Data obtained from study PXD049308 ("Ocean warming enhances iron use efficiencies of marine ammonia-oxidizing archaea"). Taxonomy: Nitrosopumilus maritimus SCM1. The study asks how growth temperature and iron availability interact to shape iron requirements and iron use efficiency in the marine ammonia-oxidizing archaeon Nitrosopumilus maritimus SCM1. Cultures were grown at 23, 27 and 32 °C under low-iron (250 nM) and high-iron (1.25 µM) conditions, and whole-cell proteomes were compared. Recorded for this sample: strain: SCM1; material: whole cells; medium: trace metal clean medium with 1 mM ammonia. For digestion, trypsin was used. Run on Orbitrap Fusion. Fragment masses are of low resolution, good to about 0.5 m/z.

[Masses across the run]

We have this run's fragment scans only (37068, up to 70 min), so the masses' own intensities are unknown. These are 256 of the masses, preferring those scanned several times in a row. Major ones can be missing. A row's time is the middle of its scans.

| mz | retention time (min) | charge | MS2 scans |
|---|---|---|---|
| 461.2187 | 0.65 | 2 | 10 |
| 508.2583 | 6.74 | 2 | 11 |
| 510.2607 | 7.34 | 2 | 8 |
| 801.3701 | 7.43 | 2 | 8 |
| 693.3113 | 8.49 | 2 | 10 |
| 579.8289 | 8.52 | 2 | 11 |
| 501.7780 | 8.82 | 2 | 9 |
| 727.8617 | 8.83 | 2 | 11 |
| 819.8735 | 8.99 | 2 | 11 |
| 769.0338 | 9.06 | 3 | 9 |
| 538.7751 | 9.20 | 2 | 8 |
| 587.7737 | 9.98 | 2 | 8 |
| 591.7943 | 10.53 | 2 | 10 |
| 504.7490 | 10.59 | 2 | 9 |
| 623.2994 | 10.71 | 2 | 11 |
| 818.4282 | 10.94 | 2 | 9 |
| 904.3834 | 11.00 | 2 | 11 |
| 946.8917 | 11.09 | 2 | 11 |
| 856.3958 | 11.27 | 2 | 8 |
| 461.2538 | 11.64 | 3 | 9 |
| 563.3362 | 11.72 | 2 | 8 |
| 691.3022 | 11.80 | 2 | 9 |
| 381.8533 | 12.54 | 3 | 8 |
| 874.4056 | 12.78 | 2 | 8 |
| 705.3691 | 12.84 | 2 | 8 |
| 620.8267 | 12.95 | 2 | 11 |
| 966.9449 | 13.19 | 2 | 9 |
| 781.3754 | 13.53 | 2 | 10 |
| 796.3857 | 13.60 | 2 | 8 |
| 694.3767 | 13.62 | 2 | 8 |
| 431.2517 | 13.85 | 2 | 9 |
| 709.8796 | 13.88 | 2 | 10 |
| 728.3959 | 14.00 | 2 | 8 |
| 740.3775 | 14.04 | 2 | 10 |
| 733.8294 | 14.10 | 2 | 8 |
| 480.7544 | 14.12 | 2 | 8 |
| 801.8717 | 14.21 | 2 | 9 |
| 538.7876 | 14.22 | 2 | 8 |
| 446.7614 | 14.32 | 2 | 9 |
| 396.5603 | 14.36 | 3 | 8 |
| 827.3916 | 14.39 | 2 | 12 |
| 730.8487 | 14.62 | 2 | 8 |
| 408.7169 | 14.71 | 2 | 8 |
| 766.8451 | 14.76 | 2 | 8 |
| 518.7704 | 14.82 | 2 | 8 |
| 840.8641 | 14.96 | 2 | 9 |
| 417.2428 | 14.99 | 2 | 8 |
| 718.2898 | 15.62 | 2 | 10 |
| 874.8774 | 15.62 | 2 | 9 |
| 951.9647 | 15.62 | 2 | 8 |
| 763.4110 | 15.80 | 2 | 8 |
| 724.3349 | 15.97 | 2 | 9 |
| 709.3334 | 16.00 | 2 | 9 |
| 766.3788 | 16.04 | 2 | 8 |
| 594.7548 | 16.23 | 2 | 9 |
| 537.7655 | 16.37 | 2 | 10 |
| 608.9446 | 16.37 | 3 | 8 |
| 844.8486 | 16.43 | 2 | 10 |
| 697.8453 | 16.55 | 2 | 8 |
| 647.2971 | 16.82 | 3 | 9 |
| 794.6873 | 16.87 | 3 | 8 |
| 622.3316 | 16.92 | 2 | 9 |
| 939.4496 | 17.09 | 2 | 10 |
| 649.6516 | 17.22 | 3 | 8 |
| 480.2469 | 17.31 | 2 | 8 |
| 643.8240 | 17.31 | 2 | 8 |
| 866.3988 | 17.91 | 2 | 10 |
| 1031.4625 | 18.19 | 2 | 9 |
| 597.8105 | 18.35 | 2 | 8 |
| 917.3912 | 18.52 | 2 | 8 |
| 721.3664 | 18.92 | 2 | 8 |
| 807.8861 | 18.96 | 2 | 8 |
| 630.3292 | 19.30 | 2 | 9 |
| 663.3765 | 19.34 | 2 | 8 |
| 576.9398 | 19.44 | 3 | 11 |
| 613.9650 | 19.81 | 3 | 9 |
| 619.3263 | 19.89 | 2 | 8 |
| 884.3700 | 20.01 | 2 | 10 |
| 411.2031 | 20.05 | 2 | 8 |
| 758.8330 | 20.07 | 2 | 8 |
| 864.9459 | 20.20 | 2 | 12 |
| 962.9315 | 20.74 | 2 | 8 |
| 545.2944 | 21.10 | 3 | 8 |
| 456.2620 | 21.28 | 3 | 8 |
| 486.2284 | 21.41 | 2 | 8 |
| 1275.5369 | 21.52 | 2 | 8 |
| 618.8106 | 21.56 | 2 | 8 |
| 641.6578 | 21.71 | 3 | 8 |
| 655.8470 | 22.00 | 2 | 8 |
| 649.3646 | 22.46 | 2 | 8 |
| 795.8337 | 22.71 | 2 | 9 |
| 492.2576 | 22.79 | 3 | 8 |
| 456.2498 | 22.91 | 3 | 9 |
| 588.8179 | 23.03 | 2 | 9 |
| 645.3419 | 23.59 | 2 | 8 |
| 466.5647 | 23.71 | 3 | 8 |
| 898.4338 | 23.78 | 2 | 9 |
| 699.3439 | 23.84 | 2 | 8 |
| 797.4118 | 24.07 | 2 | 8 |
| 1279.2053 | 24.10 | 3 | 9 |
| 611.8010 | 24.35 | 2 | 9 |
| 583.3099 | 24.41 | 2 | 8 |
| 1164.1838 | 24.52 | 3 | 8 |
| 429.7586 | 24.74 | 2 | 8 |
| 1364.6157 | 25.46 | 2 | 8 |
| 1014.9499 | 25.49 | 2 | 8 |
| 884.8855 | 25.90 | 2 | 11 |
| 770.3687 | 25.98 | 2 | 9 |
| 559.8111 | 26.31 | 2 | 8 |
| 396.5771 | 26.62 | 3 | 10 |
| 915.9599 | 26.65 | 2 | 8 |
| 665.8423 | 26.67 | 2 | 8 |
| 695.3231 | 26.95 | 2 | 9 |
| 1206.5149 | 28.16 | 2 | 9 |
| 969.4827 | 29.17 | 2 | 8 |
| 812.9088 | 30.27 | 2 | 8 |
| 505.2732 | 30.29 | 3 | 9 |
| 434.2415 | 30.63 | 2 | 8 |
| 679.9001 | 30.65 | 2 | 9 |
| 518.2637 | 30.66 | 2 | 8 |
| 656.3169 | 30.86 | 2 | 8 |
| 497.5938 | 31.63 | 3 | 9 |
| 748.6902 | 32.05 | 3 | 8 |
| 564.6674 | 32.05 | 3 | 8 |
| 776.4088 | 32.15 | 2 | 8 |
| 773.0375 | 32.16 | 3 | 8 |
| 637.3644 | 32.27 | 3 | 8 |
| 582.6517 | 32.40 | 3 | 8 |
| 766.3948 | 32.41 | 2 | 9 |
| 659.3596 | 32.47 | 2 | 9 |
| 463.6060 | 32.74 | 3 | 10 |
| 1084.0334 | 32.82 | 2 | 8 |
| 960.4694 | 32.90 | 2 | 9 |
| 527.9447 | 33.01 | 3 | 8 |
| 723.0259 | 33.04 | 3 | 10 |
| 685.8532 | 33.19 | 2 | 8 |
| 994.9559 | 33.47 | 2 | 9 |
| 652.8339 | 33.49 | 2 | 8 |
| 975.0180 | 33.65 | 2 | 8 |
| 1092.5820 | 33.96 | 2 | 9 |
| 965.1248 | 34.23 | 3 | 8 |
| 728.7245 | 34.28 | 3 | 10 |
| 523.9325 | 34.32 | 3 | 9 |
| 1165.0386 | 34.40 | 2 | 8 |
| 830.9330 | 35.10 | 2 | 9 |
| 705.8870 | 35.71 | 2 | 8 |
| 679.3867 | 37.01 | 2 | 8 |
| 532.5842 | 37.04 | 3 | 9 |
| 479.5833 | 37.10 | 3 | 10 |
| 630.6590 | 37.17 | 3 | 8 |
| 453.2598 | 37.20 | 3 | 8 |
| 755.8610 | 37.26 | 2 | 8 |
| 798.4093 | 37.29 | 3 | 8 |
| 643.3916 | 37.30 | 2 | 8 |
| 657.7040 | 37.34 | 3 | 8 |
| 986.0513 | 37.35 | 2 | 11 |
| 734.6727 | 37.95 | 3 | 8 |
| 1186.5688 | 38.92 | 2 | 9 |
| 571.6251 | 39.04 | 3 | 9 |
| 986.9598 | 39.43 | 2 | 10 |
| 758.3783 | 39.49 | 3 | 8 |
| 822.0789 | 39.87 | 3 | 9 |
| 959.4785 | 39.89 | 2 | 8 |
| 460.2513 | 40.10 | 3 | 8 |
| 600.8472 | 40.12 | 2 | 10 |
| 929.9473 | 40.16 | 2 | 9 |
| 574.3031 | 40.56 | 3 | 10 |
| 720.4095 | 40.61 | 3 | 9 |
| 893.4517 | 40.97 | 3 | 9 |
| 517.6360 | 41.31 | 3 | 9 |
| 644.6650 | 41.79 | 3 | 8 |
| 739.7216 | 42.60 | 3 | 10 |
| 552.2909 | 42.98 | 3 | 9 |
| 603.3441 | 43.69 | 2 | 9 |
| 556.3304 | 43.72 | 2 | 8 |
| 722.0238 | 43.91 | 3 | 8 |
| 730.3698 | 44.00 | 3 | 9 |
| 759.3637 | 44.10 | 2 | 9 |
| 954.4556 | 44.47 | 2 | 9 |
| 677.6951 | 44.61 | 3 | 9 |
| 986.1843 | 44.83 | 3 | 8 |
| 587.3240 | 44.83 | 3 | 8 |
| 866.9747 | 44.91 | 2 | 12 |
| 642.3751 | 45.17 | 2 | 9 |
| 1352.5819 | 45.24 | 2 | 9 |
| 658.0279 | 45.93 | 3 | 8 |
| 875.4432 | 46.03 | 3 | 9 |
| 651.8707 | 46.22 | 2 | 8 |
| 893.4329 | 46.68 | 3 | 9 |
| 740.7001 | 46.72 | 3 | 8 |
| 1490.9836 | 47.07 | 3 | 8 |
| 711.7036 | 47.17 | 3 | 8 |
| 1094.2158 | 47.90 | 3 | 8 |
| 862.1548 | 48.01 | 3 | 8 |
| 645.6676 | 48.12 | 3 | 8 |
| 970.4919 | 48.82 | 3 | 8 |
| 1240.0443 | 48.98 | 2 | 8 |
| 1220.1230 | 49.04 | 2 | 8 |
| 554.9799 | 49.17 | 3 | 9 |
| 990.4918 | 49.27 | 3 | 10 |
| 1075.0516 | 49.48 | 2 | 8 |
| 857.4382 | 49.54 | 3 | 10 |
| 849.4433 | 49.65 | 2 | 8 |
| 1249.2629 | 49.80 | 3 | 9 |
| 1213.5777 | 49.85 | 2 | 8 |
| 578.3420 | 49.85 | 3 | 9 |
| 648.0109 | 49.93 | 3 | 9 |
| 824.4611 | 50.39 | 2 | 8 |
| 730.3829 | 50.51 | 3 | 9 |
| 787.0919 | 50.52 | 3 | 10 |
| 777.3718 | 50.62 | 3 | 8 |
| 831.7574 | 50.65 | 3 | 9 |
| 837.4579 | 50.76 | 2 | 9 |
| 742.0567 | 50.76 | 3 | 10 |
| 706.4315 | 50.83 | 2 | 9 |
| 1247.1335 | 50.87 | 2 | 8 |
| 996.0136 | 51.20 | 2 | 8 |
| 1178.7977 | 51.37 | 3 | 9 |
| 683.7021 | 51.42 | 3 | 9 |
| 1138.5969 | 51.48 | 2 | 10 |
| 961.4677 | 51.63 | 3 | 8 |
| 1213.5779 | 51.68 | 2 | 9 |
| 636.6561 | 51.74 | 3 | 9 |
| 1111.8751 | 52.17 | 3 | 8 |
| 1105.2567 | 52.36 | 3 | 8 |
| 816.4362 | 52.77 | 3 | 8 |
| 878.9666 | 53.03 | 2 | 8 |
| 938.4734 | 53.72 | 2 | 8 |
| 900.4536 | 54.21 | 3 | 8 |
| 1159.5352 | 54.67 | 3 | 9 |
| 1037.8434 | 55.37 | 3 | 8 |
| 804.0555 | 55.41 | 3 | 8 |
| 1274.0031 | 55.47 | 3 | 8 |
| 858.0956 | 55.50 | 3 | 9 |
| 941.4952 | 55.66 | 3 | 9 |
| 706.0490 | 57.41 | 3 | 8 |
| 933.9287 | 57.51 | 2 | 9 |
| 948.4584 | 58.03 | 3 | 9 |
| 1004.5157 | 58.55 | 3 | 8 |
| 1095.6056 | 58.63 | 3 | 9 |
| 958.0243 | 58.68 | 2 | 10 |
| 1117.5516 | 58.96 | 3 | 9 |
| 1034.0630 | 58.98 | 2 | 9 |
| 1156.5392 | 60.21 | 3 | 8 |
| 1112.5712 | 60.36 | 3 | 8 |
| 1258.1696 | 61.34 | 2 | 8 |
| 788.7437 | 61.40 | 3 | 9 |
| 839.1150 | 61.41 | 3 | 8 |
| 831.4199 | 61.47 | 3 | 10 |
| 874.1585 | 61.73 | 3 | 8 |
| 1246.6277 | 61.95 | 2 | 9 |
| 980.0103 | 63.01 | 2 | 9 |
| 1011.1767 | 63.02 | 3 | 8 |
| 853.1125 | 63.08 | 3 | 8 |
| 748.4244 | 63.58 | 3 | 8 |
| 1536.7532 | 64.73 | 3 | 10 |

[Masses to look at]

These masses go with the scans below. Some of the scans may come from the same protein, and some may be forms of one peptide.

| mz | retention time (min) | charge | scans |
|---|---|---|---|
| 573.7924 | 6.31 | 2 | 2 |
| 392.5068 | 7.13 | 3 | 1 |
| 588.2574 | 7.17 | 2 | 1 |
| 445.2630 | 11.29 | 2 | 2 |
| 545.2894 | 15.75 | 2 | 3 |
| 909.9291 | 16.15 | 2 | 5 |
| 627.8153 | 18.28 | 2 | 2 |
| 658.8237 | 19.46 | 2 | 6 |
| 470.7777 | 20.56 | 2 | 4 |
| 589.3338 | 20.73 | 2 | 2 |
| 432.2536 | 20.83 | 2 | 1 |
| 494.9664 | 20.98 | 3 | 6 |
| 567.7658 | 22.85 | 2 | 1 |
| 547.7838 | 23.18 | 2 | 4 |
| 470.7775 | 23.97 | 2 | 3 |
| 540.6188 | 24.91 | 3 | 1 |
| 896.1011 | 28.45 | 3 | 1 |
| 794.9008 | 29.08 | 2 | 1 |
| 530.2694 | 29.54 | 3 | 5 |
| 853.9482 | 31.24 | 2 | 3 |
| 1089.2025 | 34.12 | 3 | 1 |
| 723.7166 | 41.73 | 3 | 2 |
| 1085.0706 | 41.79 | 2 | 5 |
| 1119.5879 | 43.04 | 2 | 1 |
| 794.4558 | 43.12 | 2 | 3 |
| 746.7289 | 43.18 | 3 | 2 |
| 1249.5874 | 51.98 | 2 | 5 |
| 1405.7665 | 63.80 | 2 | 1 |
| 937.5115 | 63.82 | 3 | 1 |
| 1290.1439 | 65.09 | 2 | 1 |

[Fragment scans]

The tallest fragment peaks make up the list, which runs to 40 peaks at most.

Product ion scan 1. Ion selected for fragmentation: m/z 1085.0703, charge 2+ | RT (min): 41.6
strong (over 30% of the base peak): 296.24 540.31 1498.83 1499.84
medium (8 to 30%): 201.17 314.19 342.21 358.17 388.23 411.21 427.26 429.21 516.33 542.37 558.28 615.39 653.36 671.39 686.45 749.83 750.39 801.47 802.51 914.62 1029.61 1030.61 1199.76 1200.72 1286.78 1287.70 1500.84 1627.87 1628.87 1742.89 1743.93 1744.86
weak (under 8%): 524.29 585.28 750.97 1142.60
Assigned peaks:
388.23 → y4
516.33 → y5
615.39 → y6
686.45 → y7
801.47 → y8
914.62 → y9
1029.61 → y10
1142.60 → y11
1199.76 → y12
1286.78 → y13
1498.83 → y15
749.83 → y15^2
1627.87 → y16
1742.89 → y17
201.17 → b2
314.19 → b3
427.26 → b4
542.37 → b5
671.39 → b6
296.24 → b3-H2O
524.29 → b5-H2O
653.36 → b6-H2O
1030.61 → y10 M+1
1200.72 → y12 M+1
1287.70 → y13 M+1
1499.84 → y15 M+1
1628.87 → y16 M+1
1743.93 → y17 M+1
Match: ISILDEPDSGLDIDAVQAVAK 99%
Source protein: FeS assembly ATPase SufC (Nmar_0516, A9A1Z9)

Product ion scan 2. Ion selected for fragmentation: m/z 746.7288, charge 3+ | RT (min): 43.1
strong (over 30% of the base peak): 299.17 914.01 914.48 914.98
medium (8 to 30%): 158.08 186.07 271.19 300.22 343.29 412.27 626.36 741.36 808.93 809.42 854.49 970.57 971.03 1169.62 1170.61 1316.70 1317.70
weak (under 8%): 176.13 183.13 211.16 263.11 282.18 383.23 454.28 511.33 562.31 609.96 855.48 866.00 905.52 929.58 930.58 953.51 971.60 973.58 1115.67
Assigned peaks:
454.28 → y4
263.11 → y5^2
626.36 → y6
741.36 → y7
854.49 → y8
953.51 → y9
1169.62 → y11
1316.70 → y12
808.93 → y15^2
914.01 → y17^2
609.96 → y17^3
970.57 → y18^2
186.07 → b2
299.17 → b3
412.27 → b4
282.18 → b3-NH3
158.08 → a2
271.19 → a3
855.48 → y8 M+1
1170.61 → y11 M+1
1317.70 → y12 M+1
Match: NALIPIGDKFSEVIDTAGSYK 99%
Source protein: Uncharacterized protein (Nmar_1397, A9A3N1)

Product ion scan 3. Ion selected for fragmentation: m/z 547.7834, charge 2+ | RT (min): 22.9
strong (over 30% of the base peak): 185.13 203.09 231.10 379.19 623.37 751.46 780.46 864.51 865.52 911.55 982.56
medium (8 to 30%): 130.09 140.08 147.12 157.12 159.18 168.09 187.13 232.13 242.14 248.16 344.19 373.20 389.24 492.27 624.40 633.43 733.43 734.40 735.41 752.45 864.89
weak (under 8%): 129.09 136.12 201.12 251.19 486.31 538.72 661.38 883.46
Assigned peaks:
147.12 → y1
248.16 → y2
379.19 → y3
492.27 → y4
623.37 → y5
751.46 → y6
864.51 → y7
231.10 → b2
344.19 → b3
129.09 → y1-H2O
130.09 → y1-NH3
733.43 → y6-H2O
734.40 → y6-NH3
203.09 → a2
538.72 → parent-H2O^2
624.40 → y5 M+1
735.41 → y6-NH3 M+1
752.45 → y6 M+1
Match: TEIQMIMTK 99%
Source protein: Histidine kinase (Nmar_1247, A9A1G4)

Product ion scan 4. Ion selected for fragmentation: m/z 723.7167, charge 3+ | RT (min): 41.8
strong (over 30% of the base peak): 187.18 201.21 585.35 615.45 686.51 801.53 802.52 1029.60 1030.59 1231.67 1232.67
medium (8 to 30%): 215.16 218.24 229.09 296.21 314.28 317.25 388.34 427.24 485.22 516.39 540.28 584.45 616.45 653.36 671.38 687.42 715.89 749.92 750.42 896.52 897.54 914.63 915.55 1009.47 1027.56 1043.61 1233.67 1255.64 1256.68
The same neutral mass as scan 1, at another charge and at about the same time. Shared peaks include that scan's y4, y5, y6, y7, y8, y9, y10 and y15^2.
Assigned peaks:
218.24 → y2
317.25 → y3
388.34 → y4
516.39 → y5
615.45 → y6
686.51 → y7
801.53 → y8
914.63 → y9
1029.60 → y10
749.92 → y15^2
201.21 → b2
314.28 → b3
427.24 → b4
671.38 → b6
1027.56 → b10
1255.64 → b12
896.52 → y9-H2O
296.21 → b3-H2O
653.36 → b6-H2O
616.45 → y6 M+1
687.42 → y7 M+1
802.52 → y8 M+1
915.55 → y9 M+1
1030.59 → y10 M+1
1256.68 → b12 M+1
Match: ISILDEPDSGLDIDAVQAVAK 99%
Source protein: FeS assembly ATPase SufC (Nmar_0516, A9A1Z9)

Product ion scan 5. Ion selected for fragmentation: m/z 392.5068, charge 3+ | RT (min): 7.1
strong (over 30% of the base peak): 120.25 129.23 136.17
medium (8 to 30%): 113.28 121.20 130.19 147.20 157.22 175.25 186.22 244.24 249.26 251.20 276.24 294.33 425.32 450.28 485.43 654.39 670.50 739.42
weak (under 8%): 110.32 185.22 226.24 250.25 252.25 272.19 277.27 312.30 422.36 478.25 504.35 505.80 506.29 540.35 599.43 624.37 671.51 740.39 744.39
Assigned peaks:
147.20 → y1
294.33 → y2
422.36 → y3
624.37 → y5
739.42 → y6
450.28 → y7^2
129.23 → y1-H2O
276.24 → y2-H2O
505.80 → y8-H2O^2
249.26 → a2
120.25 → immonium F
740.39 → y6 M+1
Match: FEC(+57.02)DSDKFK 99%
Source protein: Histidine kinase (Nmar_1247, A9A1G4)

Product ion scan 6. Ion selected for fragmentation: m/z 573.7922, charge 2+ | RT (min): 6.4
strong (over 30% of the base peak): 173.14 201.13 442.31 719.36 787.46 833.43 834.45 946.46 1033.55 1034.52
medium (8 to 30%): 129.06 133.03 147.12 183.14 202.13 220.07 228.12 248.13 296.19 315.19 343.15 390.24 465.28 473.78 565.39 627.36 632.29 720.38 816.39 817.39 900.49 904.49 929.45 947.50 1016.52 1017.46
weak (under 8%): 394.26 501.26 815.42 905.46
Assigned peaks:
147.12 → y1
390.24 → y3
632.29 → y5
719.36 → y6
833.43 → y7
946.46 → y8
473.78 → y8^2
1033.55 → y9
201.13 → b2
129.06 → y1-H2O
501.26 → y4-NH3
815.42 → y7-H2O
816.39 → y7-NH3
929.45 → y8-NH3
1016.52 → y9-NH3
183.14 → b2-H2O
296.19 → b3-H2O
173.14 → a2
720.38 → y6 M+1
817.39 → y7-NH3 M+1
834.45 → y7 M+1
947.50 → y8 M+1
1034.52 → y9 M+1
Match: ISINSNQNEK 99%
Source protein: Histidine kinase (Nmar_1247, A9A1G4)

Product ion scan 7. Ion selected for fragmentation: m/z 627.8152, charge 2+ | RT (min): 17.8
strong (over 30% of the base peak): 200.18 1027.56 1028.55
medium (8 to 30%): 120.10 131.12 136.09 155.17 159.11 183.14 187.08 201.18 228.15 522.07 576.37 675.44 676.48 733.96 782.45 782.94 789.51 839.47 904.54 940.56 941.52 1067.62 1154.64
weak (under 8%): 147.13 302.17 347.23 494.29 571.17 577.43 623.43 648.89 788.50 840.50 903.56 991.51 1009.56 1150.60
Assigned peaks:
147.13 → y1
347.23 → y3
494.29 → y4
623.43 → y5
839.47 → y7
940.56 → y8
1027.56 → y9
571.17 → y10^2
228.15 → b2
991.51 → b9-H2O
200.18 → a2
120.10 → immonium F
840.50 → y7 M+1
941.52 → y8 M+1
1028.55 → y9 M+1
Match: NISTSEEFTVK 99%
Source protein: Uncharacterized protein (Nmar_1397, A9A3N1)

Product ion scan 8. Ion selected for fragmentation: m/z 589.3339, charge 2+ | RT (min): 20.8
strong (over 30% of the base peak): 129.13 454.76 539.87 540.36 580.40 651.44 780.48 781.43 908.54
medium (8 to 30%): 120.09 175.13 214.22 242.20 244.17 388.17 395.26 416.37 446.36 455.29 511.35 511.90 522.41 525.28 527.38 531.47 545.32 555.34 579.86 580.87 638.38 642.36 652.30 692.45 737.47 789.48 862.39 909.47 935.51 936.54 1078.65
Assigned peaks:
175.13 → y1
522.41 → y4
651.44 → y5
780.48 → y6
908.54 → y7
454.76 → y7^2
511.35 → y8^2
1078.65 → y9
539.87 → y9^2
527.38 → b5
244.17 → y2-H2O
638.38 → b6-H2O
129.13 → a2
242.20 → a3
580.40 → parent-H2O^2
120.09 → immonium F
652.30 → y5 M+1
781.43 → y6 M+1
909.47 → y7 M+1
Match: VGLKEEFLSR 99%
Source protein: FeS assembly ATPase SufC (Nmar_0516, A9A1Z9)

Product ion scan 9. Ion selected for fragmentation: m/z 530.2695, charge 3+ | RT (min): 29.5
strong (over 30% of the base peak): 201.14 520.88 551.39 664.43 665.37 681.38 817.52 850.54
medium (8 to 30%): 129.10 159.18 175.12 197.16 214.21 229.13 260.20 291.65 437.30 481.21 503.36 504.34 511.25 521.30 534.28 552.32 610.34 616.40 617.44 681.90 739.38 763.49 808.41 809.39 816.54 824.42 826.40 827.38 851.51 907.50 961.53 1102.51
Assigned peaks:
175.12 → y1
437.30 → y3
551.39 → y4
664.43 → y5
763.49 → y6
850.54 → y7
511.25 → b4
610.34 → b5
739.38 → b6
826.40 → b7
534.28 → y4-NH3
961.53 → y8-H2O
229.13 → b2-NH3
808.41 → b7-H2O
907.50 → b8-H2O
552.32 → y4 M+1
665.37 → y5 M+1
809.39 → b7-H2O M+1
827.38 → b7 M+1
851.51 → y7 M+1
Match: MNHQVESVLNYVR 99%
Source protein: Histidine kinase (Nmar_1247, A9A1G4)

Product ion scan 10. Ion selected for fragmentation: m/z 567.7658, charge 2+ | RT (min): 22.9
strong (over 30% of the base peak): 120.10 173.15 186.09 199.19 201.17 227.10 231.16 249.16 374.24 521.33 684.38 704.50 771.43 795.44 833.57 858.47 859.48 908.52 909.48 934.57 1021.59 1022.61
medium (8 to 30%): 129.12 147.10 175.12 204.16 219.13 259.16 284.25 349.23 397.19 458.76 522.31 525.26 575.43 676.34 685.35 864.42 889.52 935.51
Assigned peaks:
175.12 → y1
374.24 → y3
521.33 → y4
684.38 → y5
771.43 → y6
858.47 → y7
259.16 → b2-H2O
249.16 → a2
120.10 → immonium F
522.31 → y4 M+1
685.35 → y5 M+1
859.48 → y7 M+1
Match: EFSSYFAQR 99%
Source protein: Histidine kinase (Nmar_1247, A9A1G4)

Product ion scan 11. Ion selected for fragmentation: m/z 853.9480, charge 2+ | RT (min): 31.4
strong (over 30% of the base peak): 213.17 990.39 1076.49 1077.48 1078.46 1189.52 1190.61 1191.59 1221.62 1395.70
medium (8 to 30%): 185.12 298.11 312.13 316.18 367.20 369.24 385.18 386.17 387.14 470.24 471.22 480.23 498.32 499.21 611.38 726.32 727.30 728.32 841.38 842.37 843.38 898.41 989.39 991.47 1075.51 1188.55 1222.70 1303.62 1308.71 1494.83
Assigned peaks:
480.23 → y4
898.41 → y8
1221.62 → y11
611.38 → y11^2
1308.71 → y12
1395.70 → y13
1494.83 → y14
213.17 → b2
312.13 → b3
185.12 → a2
1222.70 → y11 M+1
Match: VLVSSPIIDSESGEFK 90%
Source protein: Histidine kinase (Nmar_1247, A9A1G4)

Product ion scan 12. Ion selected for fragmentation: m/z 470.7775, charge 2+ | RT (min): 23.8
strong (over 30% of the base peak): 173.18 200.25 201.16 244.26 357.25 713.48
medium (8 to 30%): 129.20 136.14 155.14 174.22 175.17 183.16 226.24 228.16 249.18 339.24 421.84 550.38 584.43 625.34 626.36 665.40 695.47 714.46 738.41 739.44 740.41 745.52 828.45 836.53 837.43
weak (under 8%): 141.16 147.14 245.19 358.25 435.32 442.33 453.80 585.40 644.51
Assigned peaks:
147.14 → y1
244.26 → y2
584.43 → y5
713.48 → y6
228.16 → b2
129.20 → y1-H2O
226.24 → y2-H2O
695.47 → y6-H2O
339.24 → b3-H2O
200.25 → a2
442.33 → a4
357.25 → b3 or y3
585.40 → y5 M+1
714.46 → y6 M+1
Match: NIELNIPK 99%
Source protein: Histidine kinase (Nmar_1247, A9A1G4)

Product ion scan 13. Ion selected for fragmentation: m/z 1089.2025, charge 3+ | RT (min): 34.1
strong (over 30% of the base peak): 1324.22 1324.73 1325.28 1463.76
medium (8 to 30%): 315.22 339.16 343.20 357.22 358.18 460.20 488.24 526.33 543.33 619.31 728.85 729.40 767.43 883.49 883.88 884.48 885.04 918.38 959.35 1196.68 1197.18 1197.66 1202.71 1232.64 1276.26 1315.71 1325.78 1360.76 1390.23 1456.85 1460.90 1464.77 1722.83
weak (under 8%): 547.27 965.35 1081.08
Assigned peaks:
1456.85 → y14
728.85 → y14^2
1196.68 → y25^2
1324.22 → y28^2
883.49 → y28^3
357.22 → b3
488.24 → b4
619.31 → b5
339.16 → b3-H2O
460.20 → a4
Match: ELNMMPSAPTVGGSHGSGVSAHSSDIEIIGLSK 60%
Source protein: Uncharacterized protein (Nmar_1397, A9A3N1), if the peptide is right

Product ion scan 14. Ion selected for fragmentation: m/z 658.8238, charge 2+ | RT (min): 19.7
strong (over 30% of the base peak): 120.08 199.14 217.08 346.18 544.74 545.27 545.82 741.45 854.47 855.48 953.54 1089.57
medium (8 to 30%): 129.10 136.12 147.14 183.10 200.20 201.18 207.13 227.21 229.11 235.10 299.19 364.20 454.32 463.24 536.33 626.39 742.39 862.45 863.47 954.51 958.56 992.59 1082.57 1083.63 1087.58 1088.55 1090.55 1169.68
Compared with scan 2, the neutral mass is about 921.53 Da lighter. The peaks in common include that scan's y4, y6, y7, y8, y9 and y11.
Assigned peaks:
147.14 → y1
454.32 → y4
626.39 → y6
741.45 → y7
854.47 → y8
953.54 → y9
1082.57 → y10
1169.68 → y11
235.10 → b2
364.20 → b3
463.24 → b4
863.47 → b8
129.10 → y1-H2O
217.08 → b2-H2O
346.18 → b3-H2O
207.13 → a2
136.12 → immonium Y
742.39 → y7 M+1
855.48 → y8 M+1
954.51 → y9 M+1
1083.63 → y10 M+1
Match: FSEVIDTAGSYK 99%
Source protein: Uncharacterized protein (Nmar_1397, A9A3N1)

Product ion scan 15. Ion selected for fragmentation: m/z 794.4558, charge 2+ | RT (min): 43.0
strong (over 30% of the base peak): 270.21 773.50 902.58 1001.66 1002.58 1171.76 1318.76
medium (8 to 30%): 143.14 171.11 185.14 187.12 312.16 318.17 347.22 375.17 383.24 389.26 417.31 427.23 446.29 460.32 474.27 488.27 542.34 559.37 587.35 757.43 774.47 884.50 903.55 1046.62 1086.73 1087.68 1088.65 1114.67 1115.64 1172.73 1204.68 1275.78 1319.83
Assigned peaks:
347.22 → y3
460.32 → y4
773.50 → y7
902.58 → y8
1001.66 → y9
1114.67 → y10
1171.76 → y11
1318.76 → y12
171.11 → b2
270.21 → b3
417.31 → b4
474.27 → b5
587.35 → b6
884.50 → y8-H2O
143.14 → a2
389.26 → a4
446.29 → a5
559.37 → a6
774.47 → y7 M+1
903.55 → y8 M+1
1002.58 → y9 M+1
1115.64 → y10 M+1
1172.73 → y11 M+1
1319.83 → y12 M+1
Match: GIVFGIVEPSEIISK 99%
Source protein: Histidine kinase (Nmar_1247, A9A1G4)

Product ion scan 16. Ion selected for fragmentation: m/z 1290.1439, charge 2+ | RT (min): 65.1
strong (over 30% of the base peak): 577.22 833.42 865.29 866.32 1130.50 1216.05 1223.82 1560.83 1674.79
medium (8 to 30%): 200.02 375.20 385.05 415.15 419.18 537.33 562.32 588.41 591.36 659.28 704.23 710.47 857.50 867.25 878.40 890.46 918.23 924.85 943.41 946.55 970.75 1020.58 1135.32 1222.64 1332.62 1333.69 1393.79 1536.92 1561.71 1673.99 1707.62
Assigned peaks:
419.18 → y3
591.36 → y5
704.23 → y6
833.42 → y7
946.55 → y8
1332.62 → y12
1560.83 → y14
1673.99 → y15
1135.32 → y21-H2O^2
375.20 → b3-NH3
878.40 → a8
1333.69 → y12 M+1
1561.71 → y14 M+1
Match: YEVTQGDILLDGESILELTADER 90%
Source protein: FeS assembly ATPase SufC (Nmar_0516, A9A1Z9)

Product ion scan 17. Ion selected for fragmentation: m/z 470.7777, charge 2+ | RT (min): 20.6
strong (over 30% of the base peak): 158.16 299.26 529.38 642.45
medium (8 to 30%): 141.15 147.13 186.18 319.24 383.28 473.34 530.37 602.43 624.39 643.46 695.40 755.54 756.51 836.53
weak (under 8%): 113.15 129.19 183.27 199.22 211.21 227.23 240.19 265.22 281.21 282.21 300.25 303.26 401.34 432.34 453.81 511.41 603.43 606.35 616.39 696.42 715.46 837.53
Compared with scan 2, this peptide measures about 1297.62 Da lighter. Recurring here: that scan's b2 and b3. Moved by the same mass, divided by the ion's charge: that scan's y17^2 to 265.22 (y5^2 here).
Assigned peaks:
147.13 → y1
319.24 → y3
432.34 → y4
529.38 → y5
265.22 → y5^2
642.45 → y6
755.54 → y7
186.18 → b2
299.26 → b3
129.19 → y1-H2O
511.41 → y5-H2O
624.39 → y6-H2O
281.21 → b3-H2O
282.21 → b3-NH3
158.16 → a2
530.37 → y5 M+1
643.46 → y6 M+1
756.51 → y7 M+1
Match: NALIPIGDK 99%
Source protein: Uncharacterized protein (Nmar_1397, A9A3N1)

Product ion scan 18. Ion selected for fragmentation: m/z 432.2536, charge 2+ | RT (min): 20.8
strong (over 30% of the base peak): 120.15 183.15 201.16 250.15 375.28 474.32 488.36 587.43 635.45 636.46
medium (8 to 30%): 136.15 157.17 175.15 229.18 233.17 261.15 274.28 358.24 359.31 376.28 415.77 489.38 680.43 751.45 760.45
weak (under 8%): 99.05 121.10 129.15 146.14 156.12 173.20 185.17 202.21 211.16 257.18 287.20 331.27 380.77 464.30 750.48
Assigned peaks:
175.15 → y1
274.28 → y2
375.28 → y3
488.36 → y4
635.45 → y5
229.18 → b2
376.28 → b3
157.17 → y1-H2O
257.18 → y2-NH3
211.16 → b2-H2O
201.16 → a2
358.24 → b3-H2O or y3-NH3
120.15 → immonium F
636.46 → y5 M+1
Match: EVFITVR 99%
Source protein: FeS assembly ATPase SufC (Nmar_0516, A9A1Z9)

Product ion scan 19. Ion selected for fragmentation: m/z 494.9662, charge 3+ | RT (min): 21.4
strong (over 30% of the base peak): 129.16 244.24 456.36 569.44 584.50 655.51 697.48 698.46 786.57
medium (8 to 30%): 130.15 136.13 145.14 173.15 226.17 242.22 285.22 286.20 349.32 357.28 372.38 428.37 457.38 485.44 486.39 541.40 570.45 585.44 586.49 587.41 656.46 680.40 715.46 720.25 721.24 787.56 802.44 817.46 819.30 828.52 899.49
Assigned peaks:
244.24 → y2
372.38 → y3
485.44 → y4
584.50 → y5
655.51 → y6
786.57 → y7
357.28 → b3
456.36 → b4
569.44 → b5
285.22 → b5^2
697.48 → b6
349.32 → b6^2
828.52 → b7
899.49 → b8
226.17 → y2-H2O
428.37 → a4
541.40 → a5
129.16 → a1 or y1-H2O
457.38 → b4 M+1
486.39 → y4 M+1
570.45 → b5 M+1
585.44 → y5 M+1
656.46 → y6 M+1
698.46 → b6 M+1
787.56 → y7 M+1
Match: RAEVLQMAVLKPK 99%
Source protein: FeS assembly ATPase SufC (Nmar_0516, A9A1Z9)

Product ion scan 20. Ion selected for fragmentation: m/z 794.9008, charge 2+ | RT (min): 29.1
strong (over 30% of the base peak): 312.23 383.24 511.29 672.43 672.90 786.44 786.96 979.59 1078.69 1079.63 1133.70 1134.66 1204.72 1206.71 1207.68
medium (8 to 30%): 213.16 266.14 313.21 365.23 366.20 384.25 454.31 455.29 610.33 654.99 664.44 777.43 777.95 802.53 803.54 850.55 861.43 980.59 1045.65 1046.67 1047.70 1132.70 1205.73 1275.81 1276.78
The same neutral mass as scan 9, at another charge and at about the same time. The peaks in common include that scan's b4, b5, y5 and y7.
Assigned peaks:
664.44 → y5
850.55 → y7
979.59 → y8
1078.69 → y9
1206.71 → y10
672.43 → y11^2
383.24 → b3
511.29 → b4
610.33 → b5
365.23 → b3-H2O
980.59 → y8 M+1
1079.63 → y9 M+1
1207.68 → y10 M+1
Match: MNHQVESVLNYVR 99%
Source protein: Histidine kinase (Nmar_1247, A9A1G4)

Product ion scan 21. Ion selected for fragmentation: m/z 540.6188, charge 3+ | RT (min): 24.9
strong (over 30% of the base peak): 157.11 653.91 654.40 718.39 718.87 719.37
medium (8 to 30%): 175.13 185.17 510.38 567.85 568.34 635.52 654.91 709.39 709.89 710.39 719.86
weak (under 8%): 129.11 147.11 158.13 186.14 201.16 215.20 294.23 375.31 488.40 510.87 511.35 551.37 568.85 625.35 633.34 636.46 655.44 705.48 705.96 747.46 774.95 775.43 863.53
Compared with scan 18, this peptide measures about 756.34 Da heavier. Recurring here: scan 18's y1, y3, y4 and y5.
Assigned peaks:
175.13 → y1
375.31 → y3
488.40 → y4
635.52 → y5
863.53 → y7
510.38 → y8^2
567.85 → y9^2
625.35 → y10^2
653.91 → y11^2
718.39 → y12^2
774.95 → y13^2
185.17 → b2
709.39 → y12-H2O^2
157.11 → a2 or y1-H2O
636.46 → y5 M+1
Match: ALEGDDREVFITVR 99%
Source protein: FeS assembly ATPase SufC (Nmar_0516, A9A1Z9)

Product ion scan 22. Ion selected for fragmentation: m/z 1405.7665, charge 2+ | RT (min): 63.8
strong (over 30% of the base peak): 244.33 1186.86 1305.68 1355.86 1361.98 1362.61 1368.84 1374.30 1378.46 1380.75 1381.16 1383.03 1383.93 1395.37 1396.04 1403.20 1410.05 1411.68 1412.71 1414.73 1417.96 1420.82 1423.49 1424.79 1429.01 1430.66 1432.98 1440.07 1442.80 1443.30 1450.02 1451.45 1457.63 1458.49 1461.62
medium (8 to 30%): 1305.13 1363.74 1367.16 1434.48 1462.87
Assigned peaks:
244.33 → y2
1411.68 → y13
1305.13 → y24^2
1412.71 → y13 M+1
Match: TTPLNLSENSLNDLIQSSINSLVIPK 60%
Source protein: Histidine kinase (Nmar_1247, A9A1G4), if the peptide is right

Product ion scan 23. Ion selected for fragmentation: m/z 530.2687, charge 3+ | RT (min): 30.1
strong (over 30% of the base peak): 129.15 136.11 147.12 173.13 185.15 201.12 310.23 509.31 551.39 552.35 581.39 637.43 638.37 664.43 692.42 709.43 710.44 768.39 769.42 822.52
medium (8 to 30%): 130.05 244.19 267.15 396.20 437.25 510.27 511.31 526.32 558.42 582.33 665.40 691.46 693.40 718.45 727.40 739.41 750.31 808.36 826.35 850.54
Same precursor as scan 9. Recurring here: scan 9's b6, b7, y3, y4, y5 and y7.
Assigned peaks:
437.25 → y3
551.39 → y4
664.43 → y5
850.54 → y7
739.41 → b6
826.35 → b7
808.36 → b7-H2O
136.11 → immonium Y
552.35 → y4 M+1
665.40 → y5 M+1
Match: MNHQVESVLNYVR 99%
Source protein: Histidine kinase (Nmar_1247, A9A1G4)

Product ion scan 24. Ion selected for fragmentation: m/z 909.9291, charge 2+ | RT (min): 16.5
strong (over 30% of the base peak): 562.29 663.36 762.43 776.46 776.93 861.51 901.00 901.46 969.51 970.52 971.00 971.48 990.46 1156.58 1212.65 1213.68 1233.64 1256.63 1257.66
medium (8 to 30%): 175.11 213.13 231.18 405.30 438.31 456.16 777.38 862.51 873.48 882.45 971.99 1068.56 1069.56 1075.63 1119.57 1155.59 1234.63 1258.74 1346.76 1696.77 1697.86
Assigned peaks:
175.11 → y1
405.30 → y3
776.46 → y6
990.46 → y8
1119.57 → y9
1233.64 → y10
1346.76 → y11
456.16 → b4-NH3
901.00 → parent-H2O^2
1234.63 → y10 M+1
Match: QNETINETINQETER 99%
Source protein: Histidine kinase (Nmar_1247, A9A1G4)

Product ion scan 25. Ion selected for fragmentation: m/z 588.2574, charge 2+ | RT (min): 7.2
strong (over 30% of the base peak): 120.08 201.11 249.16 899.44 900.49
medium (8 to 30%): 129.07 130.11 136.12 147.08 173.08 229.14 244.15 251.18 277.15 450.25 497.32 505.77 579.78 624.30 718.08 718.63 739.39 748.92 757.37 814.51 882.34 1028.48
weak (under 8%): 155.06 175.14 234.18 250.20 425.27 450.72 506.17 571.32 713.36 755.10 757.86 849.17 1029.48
The same neutral mass as scan 5, at another charge and at about the same time. Shared peaks include that scan's y1, y5, y6 and y7^2.
Assigned peaks:
147.08 → y1
624.30 → y5
739.39 → y6
899.44 → y7
450.25 → y7^2
1028.48 → y8
277.15 → b2
882.34 → b7
129.07 → y1-H2O
505.77 → y8-H2O^2
249.16 → a2
900.49 → y7 M+1
Match: FEC(+57.02)DSDKFK 99%
Source protein: Histidine kinase (Nmar_1247, A9A1G4)

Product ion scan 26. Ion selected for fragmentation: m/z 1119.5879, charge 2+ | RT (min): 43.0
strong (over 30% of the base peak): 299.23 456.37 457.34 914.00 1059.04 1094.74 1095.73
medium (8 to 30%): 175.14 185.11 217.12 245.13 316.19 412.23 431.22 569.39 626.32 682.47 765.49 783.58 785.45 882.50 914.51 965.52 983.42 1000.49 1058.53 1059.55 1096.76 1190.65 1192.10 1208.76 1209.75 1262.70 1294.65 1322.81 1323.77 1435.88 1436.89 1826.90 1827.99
Same neutral mass as scan 2, at another charge and at about the same time. Recurring here: that scan's b3, b4, y6 and y17^2.
Assigned peaks:
626.32 → y6
1826.90 → y17
914.00 → y17^2
299.23 → b3
412.23 → b4
1827.99 → y17 M+1
Match: NALIPIGDKFSEVIDTAGSYK 60%
Source protein: Uncharacterized protein (Nmar_1397, A9A3N1), if the peptide is right

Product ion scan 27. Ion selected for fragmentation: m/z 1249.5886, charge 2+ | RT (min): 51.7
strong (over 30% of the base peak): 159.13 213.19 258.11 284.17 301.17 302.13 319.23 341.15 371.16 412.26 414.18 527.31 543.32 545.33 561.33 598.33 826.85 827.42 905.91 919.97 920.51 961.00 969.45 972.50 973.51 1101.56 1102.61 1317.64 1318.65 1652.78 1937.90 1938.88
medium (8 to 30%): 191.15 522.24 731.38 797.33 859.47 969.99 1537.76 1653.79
Assigned peaks:
191.15 → y2
319.23 → y3
561.33 → y5
545.33 → b6
731.38 → b8
859.47 → b9
972.50 → b10
1101.56 → b11
1317.64 → b13
1537.76 → b15
1652.78 → b16
826.85 → b16^2
919.97 → b17^2
1937.90 → b18
969.45 → b18^2
301.17 → y3-H2O
543.32 → y5-H2O
414.18 → b5-H2O
527.31 → b6-H2O
598.33 → b7-H2O
1102.61 → b11 M+1
1318.65 → b13 M+1
1653.79 → b16 M+1
1938.88 → b18 M+1
Match: TGDASLADKLESEGYDWVLEQTA 99%
Source protein: FeS assembly ATPase SufC (Nmar_0516, A9A1Z9)

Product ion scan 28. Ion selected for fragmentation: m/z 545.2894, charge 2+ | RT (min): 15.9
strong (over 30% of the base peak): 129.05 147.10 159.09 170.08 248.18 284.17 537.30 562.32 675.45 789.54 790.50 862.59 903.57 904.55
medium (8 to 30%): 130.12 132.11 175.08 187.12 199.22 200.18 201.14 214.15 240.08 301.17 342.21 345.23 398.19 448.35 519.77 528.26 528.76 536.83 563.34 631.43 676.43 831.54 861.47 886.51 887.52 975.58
Assigned peaks:
147.10 → y1
248.18 → y2
448.35 → y4
562.32 → y5
675.45 → y6
789.54 → y7
903.57 → y8
301.17 → b2
528.26 → b4
129.05 → y1-H2O
886.51 → y8-NH3
284.17 → b2-NH3
398.19 → b3-NH3
563.34 → y5 M+1
676.43 → y6 M+1
790.50 → y7 M+1
904.55 → y8 M+1
Match: WNNINSITK 99%
Source protein: Histidine kinase (Nmar_1247, A9A1G4)

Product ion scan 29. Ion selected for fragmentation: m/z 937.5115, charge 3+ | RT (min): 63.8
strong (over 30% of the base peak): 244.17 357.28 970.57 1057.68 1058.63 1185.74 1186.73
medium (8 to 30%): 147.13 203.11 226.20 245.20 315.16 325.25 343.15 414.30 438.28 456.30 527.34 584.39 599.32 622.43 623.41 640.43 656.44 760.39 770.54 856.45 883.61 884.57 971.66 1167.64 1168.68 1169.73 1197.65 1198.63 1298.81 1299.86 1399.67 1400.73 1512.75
Assigned peaks:
147.13 → y1
244.17 → y2
357.28 → y3
456.30 → y4
656.44 → y6
770.54 → y7
883.61 → y8
1057.68 → y10
1185.74 → y11
1298.81 → y12
203.11 → b2
527.34 → b5
640.43 → b6
856.45 → b8
1399.67 → b13
1512.75 → b14
226.20 → y2-H2O
438.28 → y4-H2O
1167.64 → y11-H2O
1168.68 → y11-NH3
622.43 → b6-H2O
970.57 → b9 or y9
884.57 → y8 M+1
1058.63 → y10 M+1
1169.73 → y11-NH3 M+1
1186.73 → y11 M+1
1299.86 → y12 M+1
1400.73 → b13 M+1
Match: TTPLNLSENSLNDLIQSSINSLVIPK 99%
Source protein: Histidine kinase (Nmar_1247, A9A1G4)

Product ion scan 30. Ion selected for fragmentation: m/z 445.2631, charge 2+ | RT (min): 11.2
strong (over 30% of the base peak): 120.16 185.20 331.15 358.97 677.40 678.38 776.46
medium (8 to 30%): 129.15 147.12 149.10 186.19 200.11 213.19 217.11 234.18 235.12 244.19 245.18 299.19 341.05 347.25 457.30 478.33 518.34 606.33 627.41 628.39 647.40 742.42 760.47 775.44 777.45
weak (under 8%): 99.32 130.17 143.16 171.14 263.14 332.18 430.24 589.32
Assigned peaks:
147.12 → y1
234.18 → y2
347.25 → y3
478.33 → y4
606.33 → y5
677.40 → y6
776.46 → y7
213.19 → b2
129.15 → y1-H2O
217.11 → y2-NH3
589.32 → y5-NH3
185.20 → a2
678.38 → y6 M+1
777.45 → y7 M+1
Match: IVAQMISK 99%
Source protein: Uncharacterized protein (Nmar_1397, A9A3N1)

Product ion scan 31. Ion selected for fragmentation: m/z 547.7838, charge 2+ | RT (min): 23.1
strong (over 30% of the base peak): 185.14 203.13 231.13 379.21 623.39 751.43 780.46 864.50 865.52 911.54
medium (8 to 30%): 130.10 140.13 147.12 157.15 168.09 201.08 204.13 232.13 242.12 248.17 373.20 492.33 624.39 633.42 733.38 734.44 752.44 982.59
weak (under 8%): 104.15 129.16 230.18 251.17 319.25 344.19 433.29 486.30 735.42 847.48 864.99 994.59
The same precursor as scan 3 and at about the same time. Recurring here: that scan's b3, y1, y2, y3, y4, y5, y6 and y7.
Assigned peaks:
147.12 → y1
248.17 → y2
379.21 → y3
492.33 → y4
623.39 → y5
751.43 → y6
864.50 → y7
231.13 → b2
344.19 → b3
129.16 → y1-H2O
130.10 → y1-NH3
230.18 → y2-H2O
733.38 → y6-H2O
734.44 → y6-NH3
203.13 → a2
104.15 → immonium M
624.39 → y5 M+1
735.42 → y6-NH3 M+1
752.44 → y6 M+1
Match: TEIQMIMTK 99%
Source protein: Histidine kinase (Nmar_1247, A9A1G4)

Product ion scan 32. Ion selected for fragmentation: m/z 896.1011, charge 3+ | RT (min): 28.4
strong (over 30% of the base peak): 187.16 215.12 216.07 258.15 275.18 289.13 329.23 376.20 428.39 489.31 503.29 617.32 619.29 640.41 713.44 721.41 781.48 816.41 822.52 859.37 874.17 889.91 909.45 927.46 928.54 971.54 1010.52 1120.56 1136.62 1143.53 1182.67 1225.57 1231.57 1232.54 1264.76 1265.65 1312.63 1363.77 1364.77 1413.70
Assigned peaks:
289.13 → y2
376.20 → y3
489.31 → y4
781.48 → y6
909.45 → y7
1010.52 → y8
1225.57 → y10
1312.63 → y11
1413.70 → y12
215.12 → b2
816.41 → b8
889.91 → b17^2
1143.53 → b11-NH3
187.16 → a2
Match: TISESAQVQESLTSSQTQEYLSNR 90%
Source protein: Histidine kinase (Nmar_1247, A9A1G4)

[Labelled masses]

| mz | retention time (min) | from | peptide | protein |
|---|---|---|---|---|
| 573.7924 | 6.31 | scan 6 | ISINSNQNEK | Histidine kinase (A9A1G4) |
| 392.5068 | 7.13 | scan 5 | FEC(+57.02)DSDKFK | Histidine kinase (A9A1G4) |
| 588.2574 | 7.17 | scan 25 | FEC(+57.02)DSDKFK | Histidine kinase (A9A1G4) |
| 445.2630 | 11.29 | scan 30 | IVAQMISK | Uncharacterized protein (A9A3N1) |
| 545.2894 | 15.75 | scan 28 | WNNINSITK | Histidine kinase (A9A1G4) |
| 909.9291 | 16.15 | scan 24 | QNETINETINQETER | Histidine kinase (A9A1G4) |
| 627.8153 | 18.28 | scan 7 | NISTSEEFTVK | Uncharacterized protein (A9A3N1) |
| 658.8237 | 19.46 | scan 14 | FSEVIDTAGSYK | Uncharacterized protein (A9A3N1) |
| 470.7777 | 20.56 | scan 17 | NALIPIGDK | Uncharacterized protein (A9A3N1) |
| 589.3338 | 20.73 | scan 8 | VGLKEEFLSR | FeS assembly ATPase SufC (A9A1Z9) |
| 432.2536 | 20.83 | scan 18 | EVFITVR | FeS assembly ATPase SufC (A9A1Z9) |
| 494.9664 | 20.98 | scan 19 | RAEVLQMAVLKPK | FeS assembly ATPase SufC (A9A1Z9) |
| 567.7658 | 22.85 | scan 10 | EFSSYFAQR | Histidine kinase (A9A1G4) |
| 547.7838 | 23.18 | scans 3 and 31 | TEIQMIMTK | Histidine kinase (A9A1G4) |
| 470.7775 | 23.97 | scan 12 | NIELNIPK | Histidine kinase (A9A1G4) |
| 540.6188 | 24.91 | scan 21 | ALEGDDREVFITVR | FeS assembly ATPase SufC (A9A1Z9) |
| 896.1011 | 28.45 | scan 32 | TISESAQVQESLTSSQTQEYLSNR | Histidine kinase (A9A1G4) |
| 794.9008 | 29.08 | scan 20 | MNHQVESVLNYVR | Histidine kinase (A9A1G4) |
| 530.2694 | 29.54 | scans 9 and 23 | MNHQVESVLNYVR | Histidine kinase (A9A1G4) |
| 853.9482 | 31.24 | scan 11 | VLVSSPIIDSESGEFK | Histidine kinase (A9A1G4) |
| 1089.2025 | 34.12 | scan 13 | ELNMMPSAPTVGGSHGSGVSAHSSDIEIIGLSK (uncertain) | Uncharacterized protein (A9A3N1), if the peptide is right |
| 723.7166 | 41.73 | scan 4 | ISILDEPDSGLDIDAVQAVAK | FeS assembly ATPase SufC (A9A1Z9) |
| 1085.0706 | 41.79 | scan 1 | ISILDEPDSGLDIDAVQAVAK | FeS assembly ATPase SufC (A9A1Z9) |
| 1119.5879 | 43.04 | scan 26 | NALIPIGDKFSEVIDTAGSYK (uncertain) | Uncharacterized protein (A9A3N1), if the peptide is right |
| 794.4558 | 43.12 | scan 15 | GIVFGIVEPSEIISK | Histidine kinase (A9A1G4) |
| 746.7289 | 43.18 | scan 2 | NALIPIGDKFSEVIDTAGSYK | Uncharacterized protein (A9A3N1) |
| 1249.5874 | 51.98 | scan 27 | TGDASLADKLESEGYDWVLEQTA | FeS assembly ATPase SufC (A9A1Z9) |
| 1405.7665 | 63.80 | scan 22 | TTPLNLSENSLNDLIQSSINSLVIPK (uncertain) | Histidine kinase (A9A1G4), if the peptide is right |
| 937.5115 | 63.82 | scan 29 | TTPLNLSENSLNDLIQSSINSLVIPK | Histidine kinase (A9A1G4) |
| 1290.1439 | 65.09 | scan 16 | YEVTQGDILLDGESILELTADER | FeS assembly ATPase SufC (A9A1Z9) |

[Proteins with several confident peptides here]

- Scans 1, 4, 8, 16, 18, 19, 21 and 27: 7 peptides of FeS assembly ATPase SufC (Nmar_0516, A9A1Z9). These scans cover residues 55-77, 111-124, 137-146, 159-192 and 234-256 of its 256 residues.
- Scans 2, 7, 14, 17 and 30: 5 peptides of Uncharacterized protein (Nmar_1397, A9A3N1). These scans cover residues 116-144 and 148-158 of its 158 residues. Scans 13 and 26 may belong here too.
- Scans 3, 5, 6, 9, 10, 11, 12, 15, 20, 23, 24, 25, 28, 29, 31 and 32: 12 peptides of Histidine kinase (Nmar_1247, A9A1G4). These scans cover residues 44-52, 71-103, 160-190, 223-231, 363-377, 385-431, 436-444 and 465-474 of its 546 residues. Scan 22 may belong here too.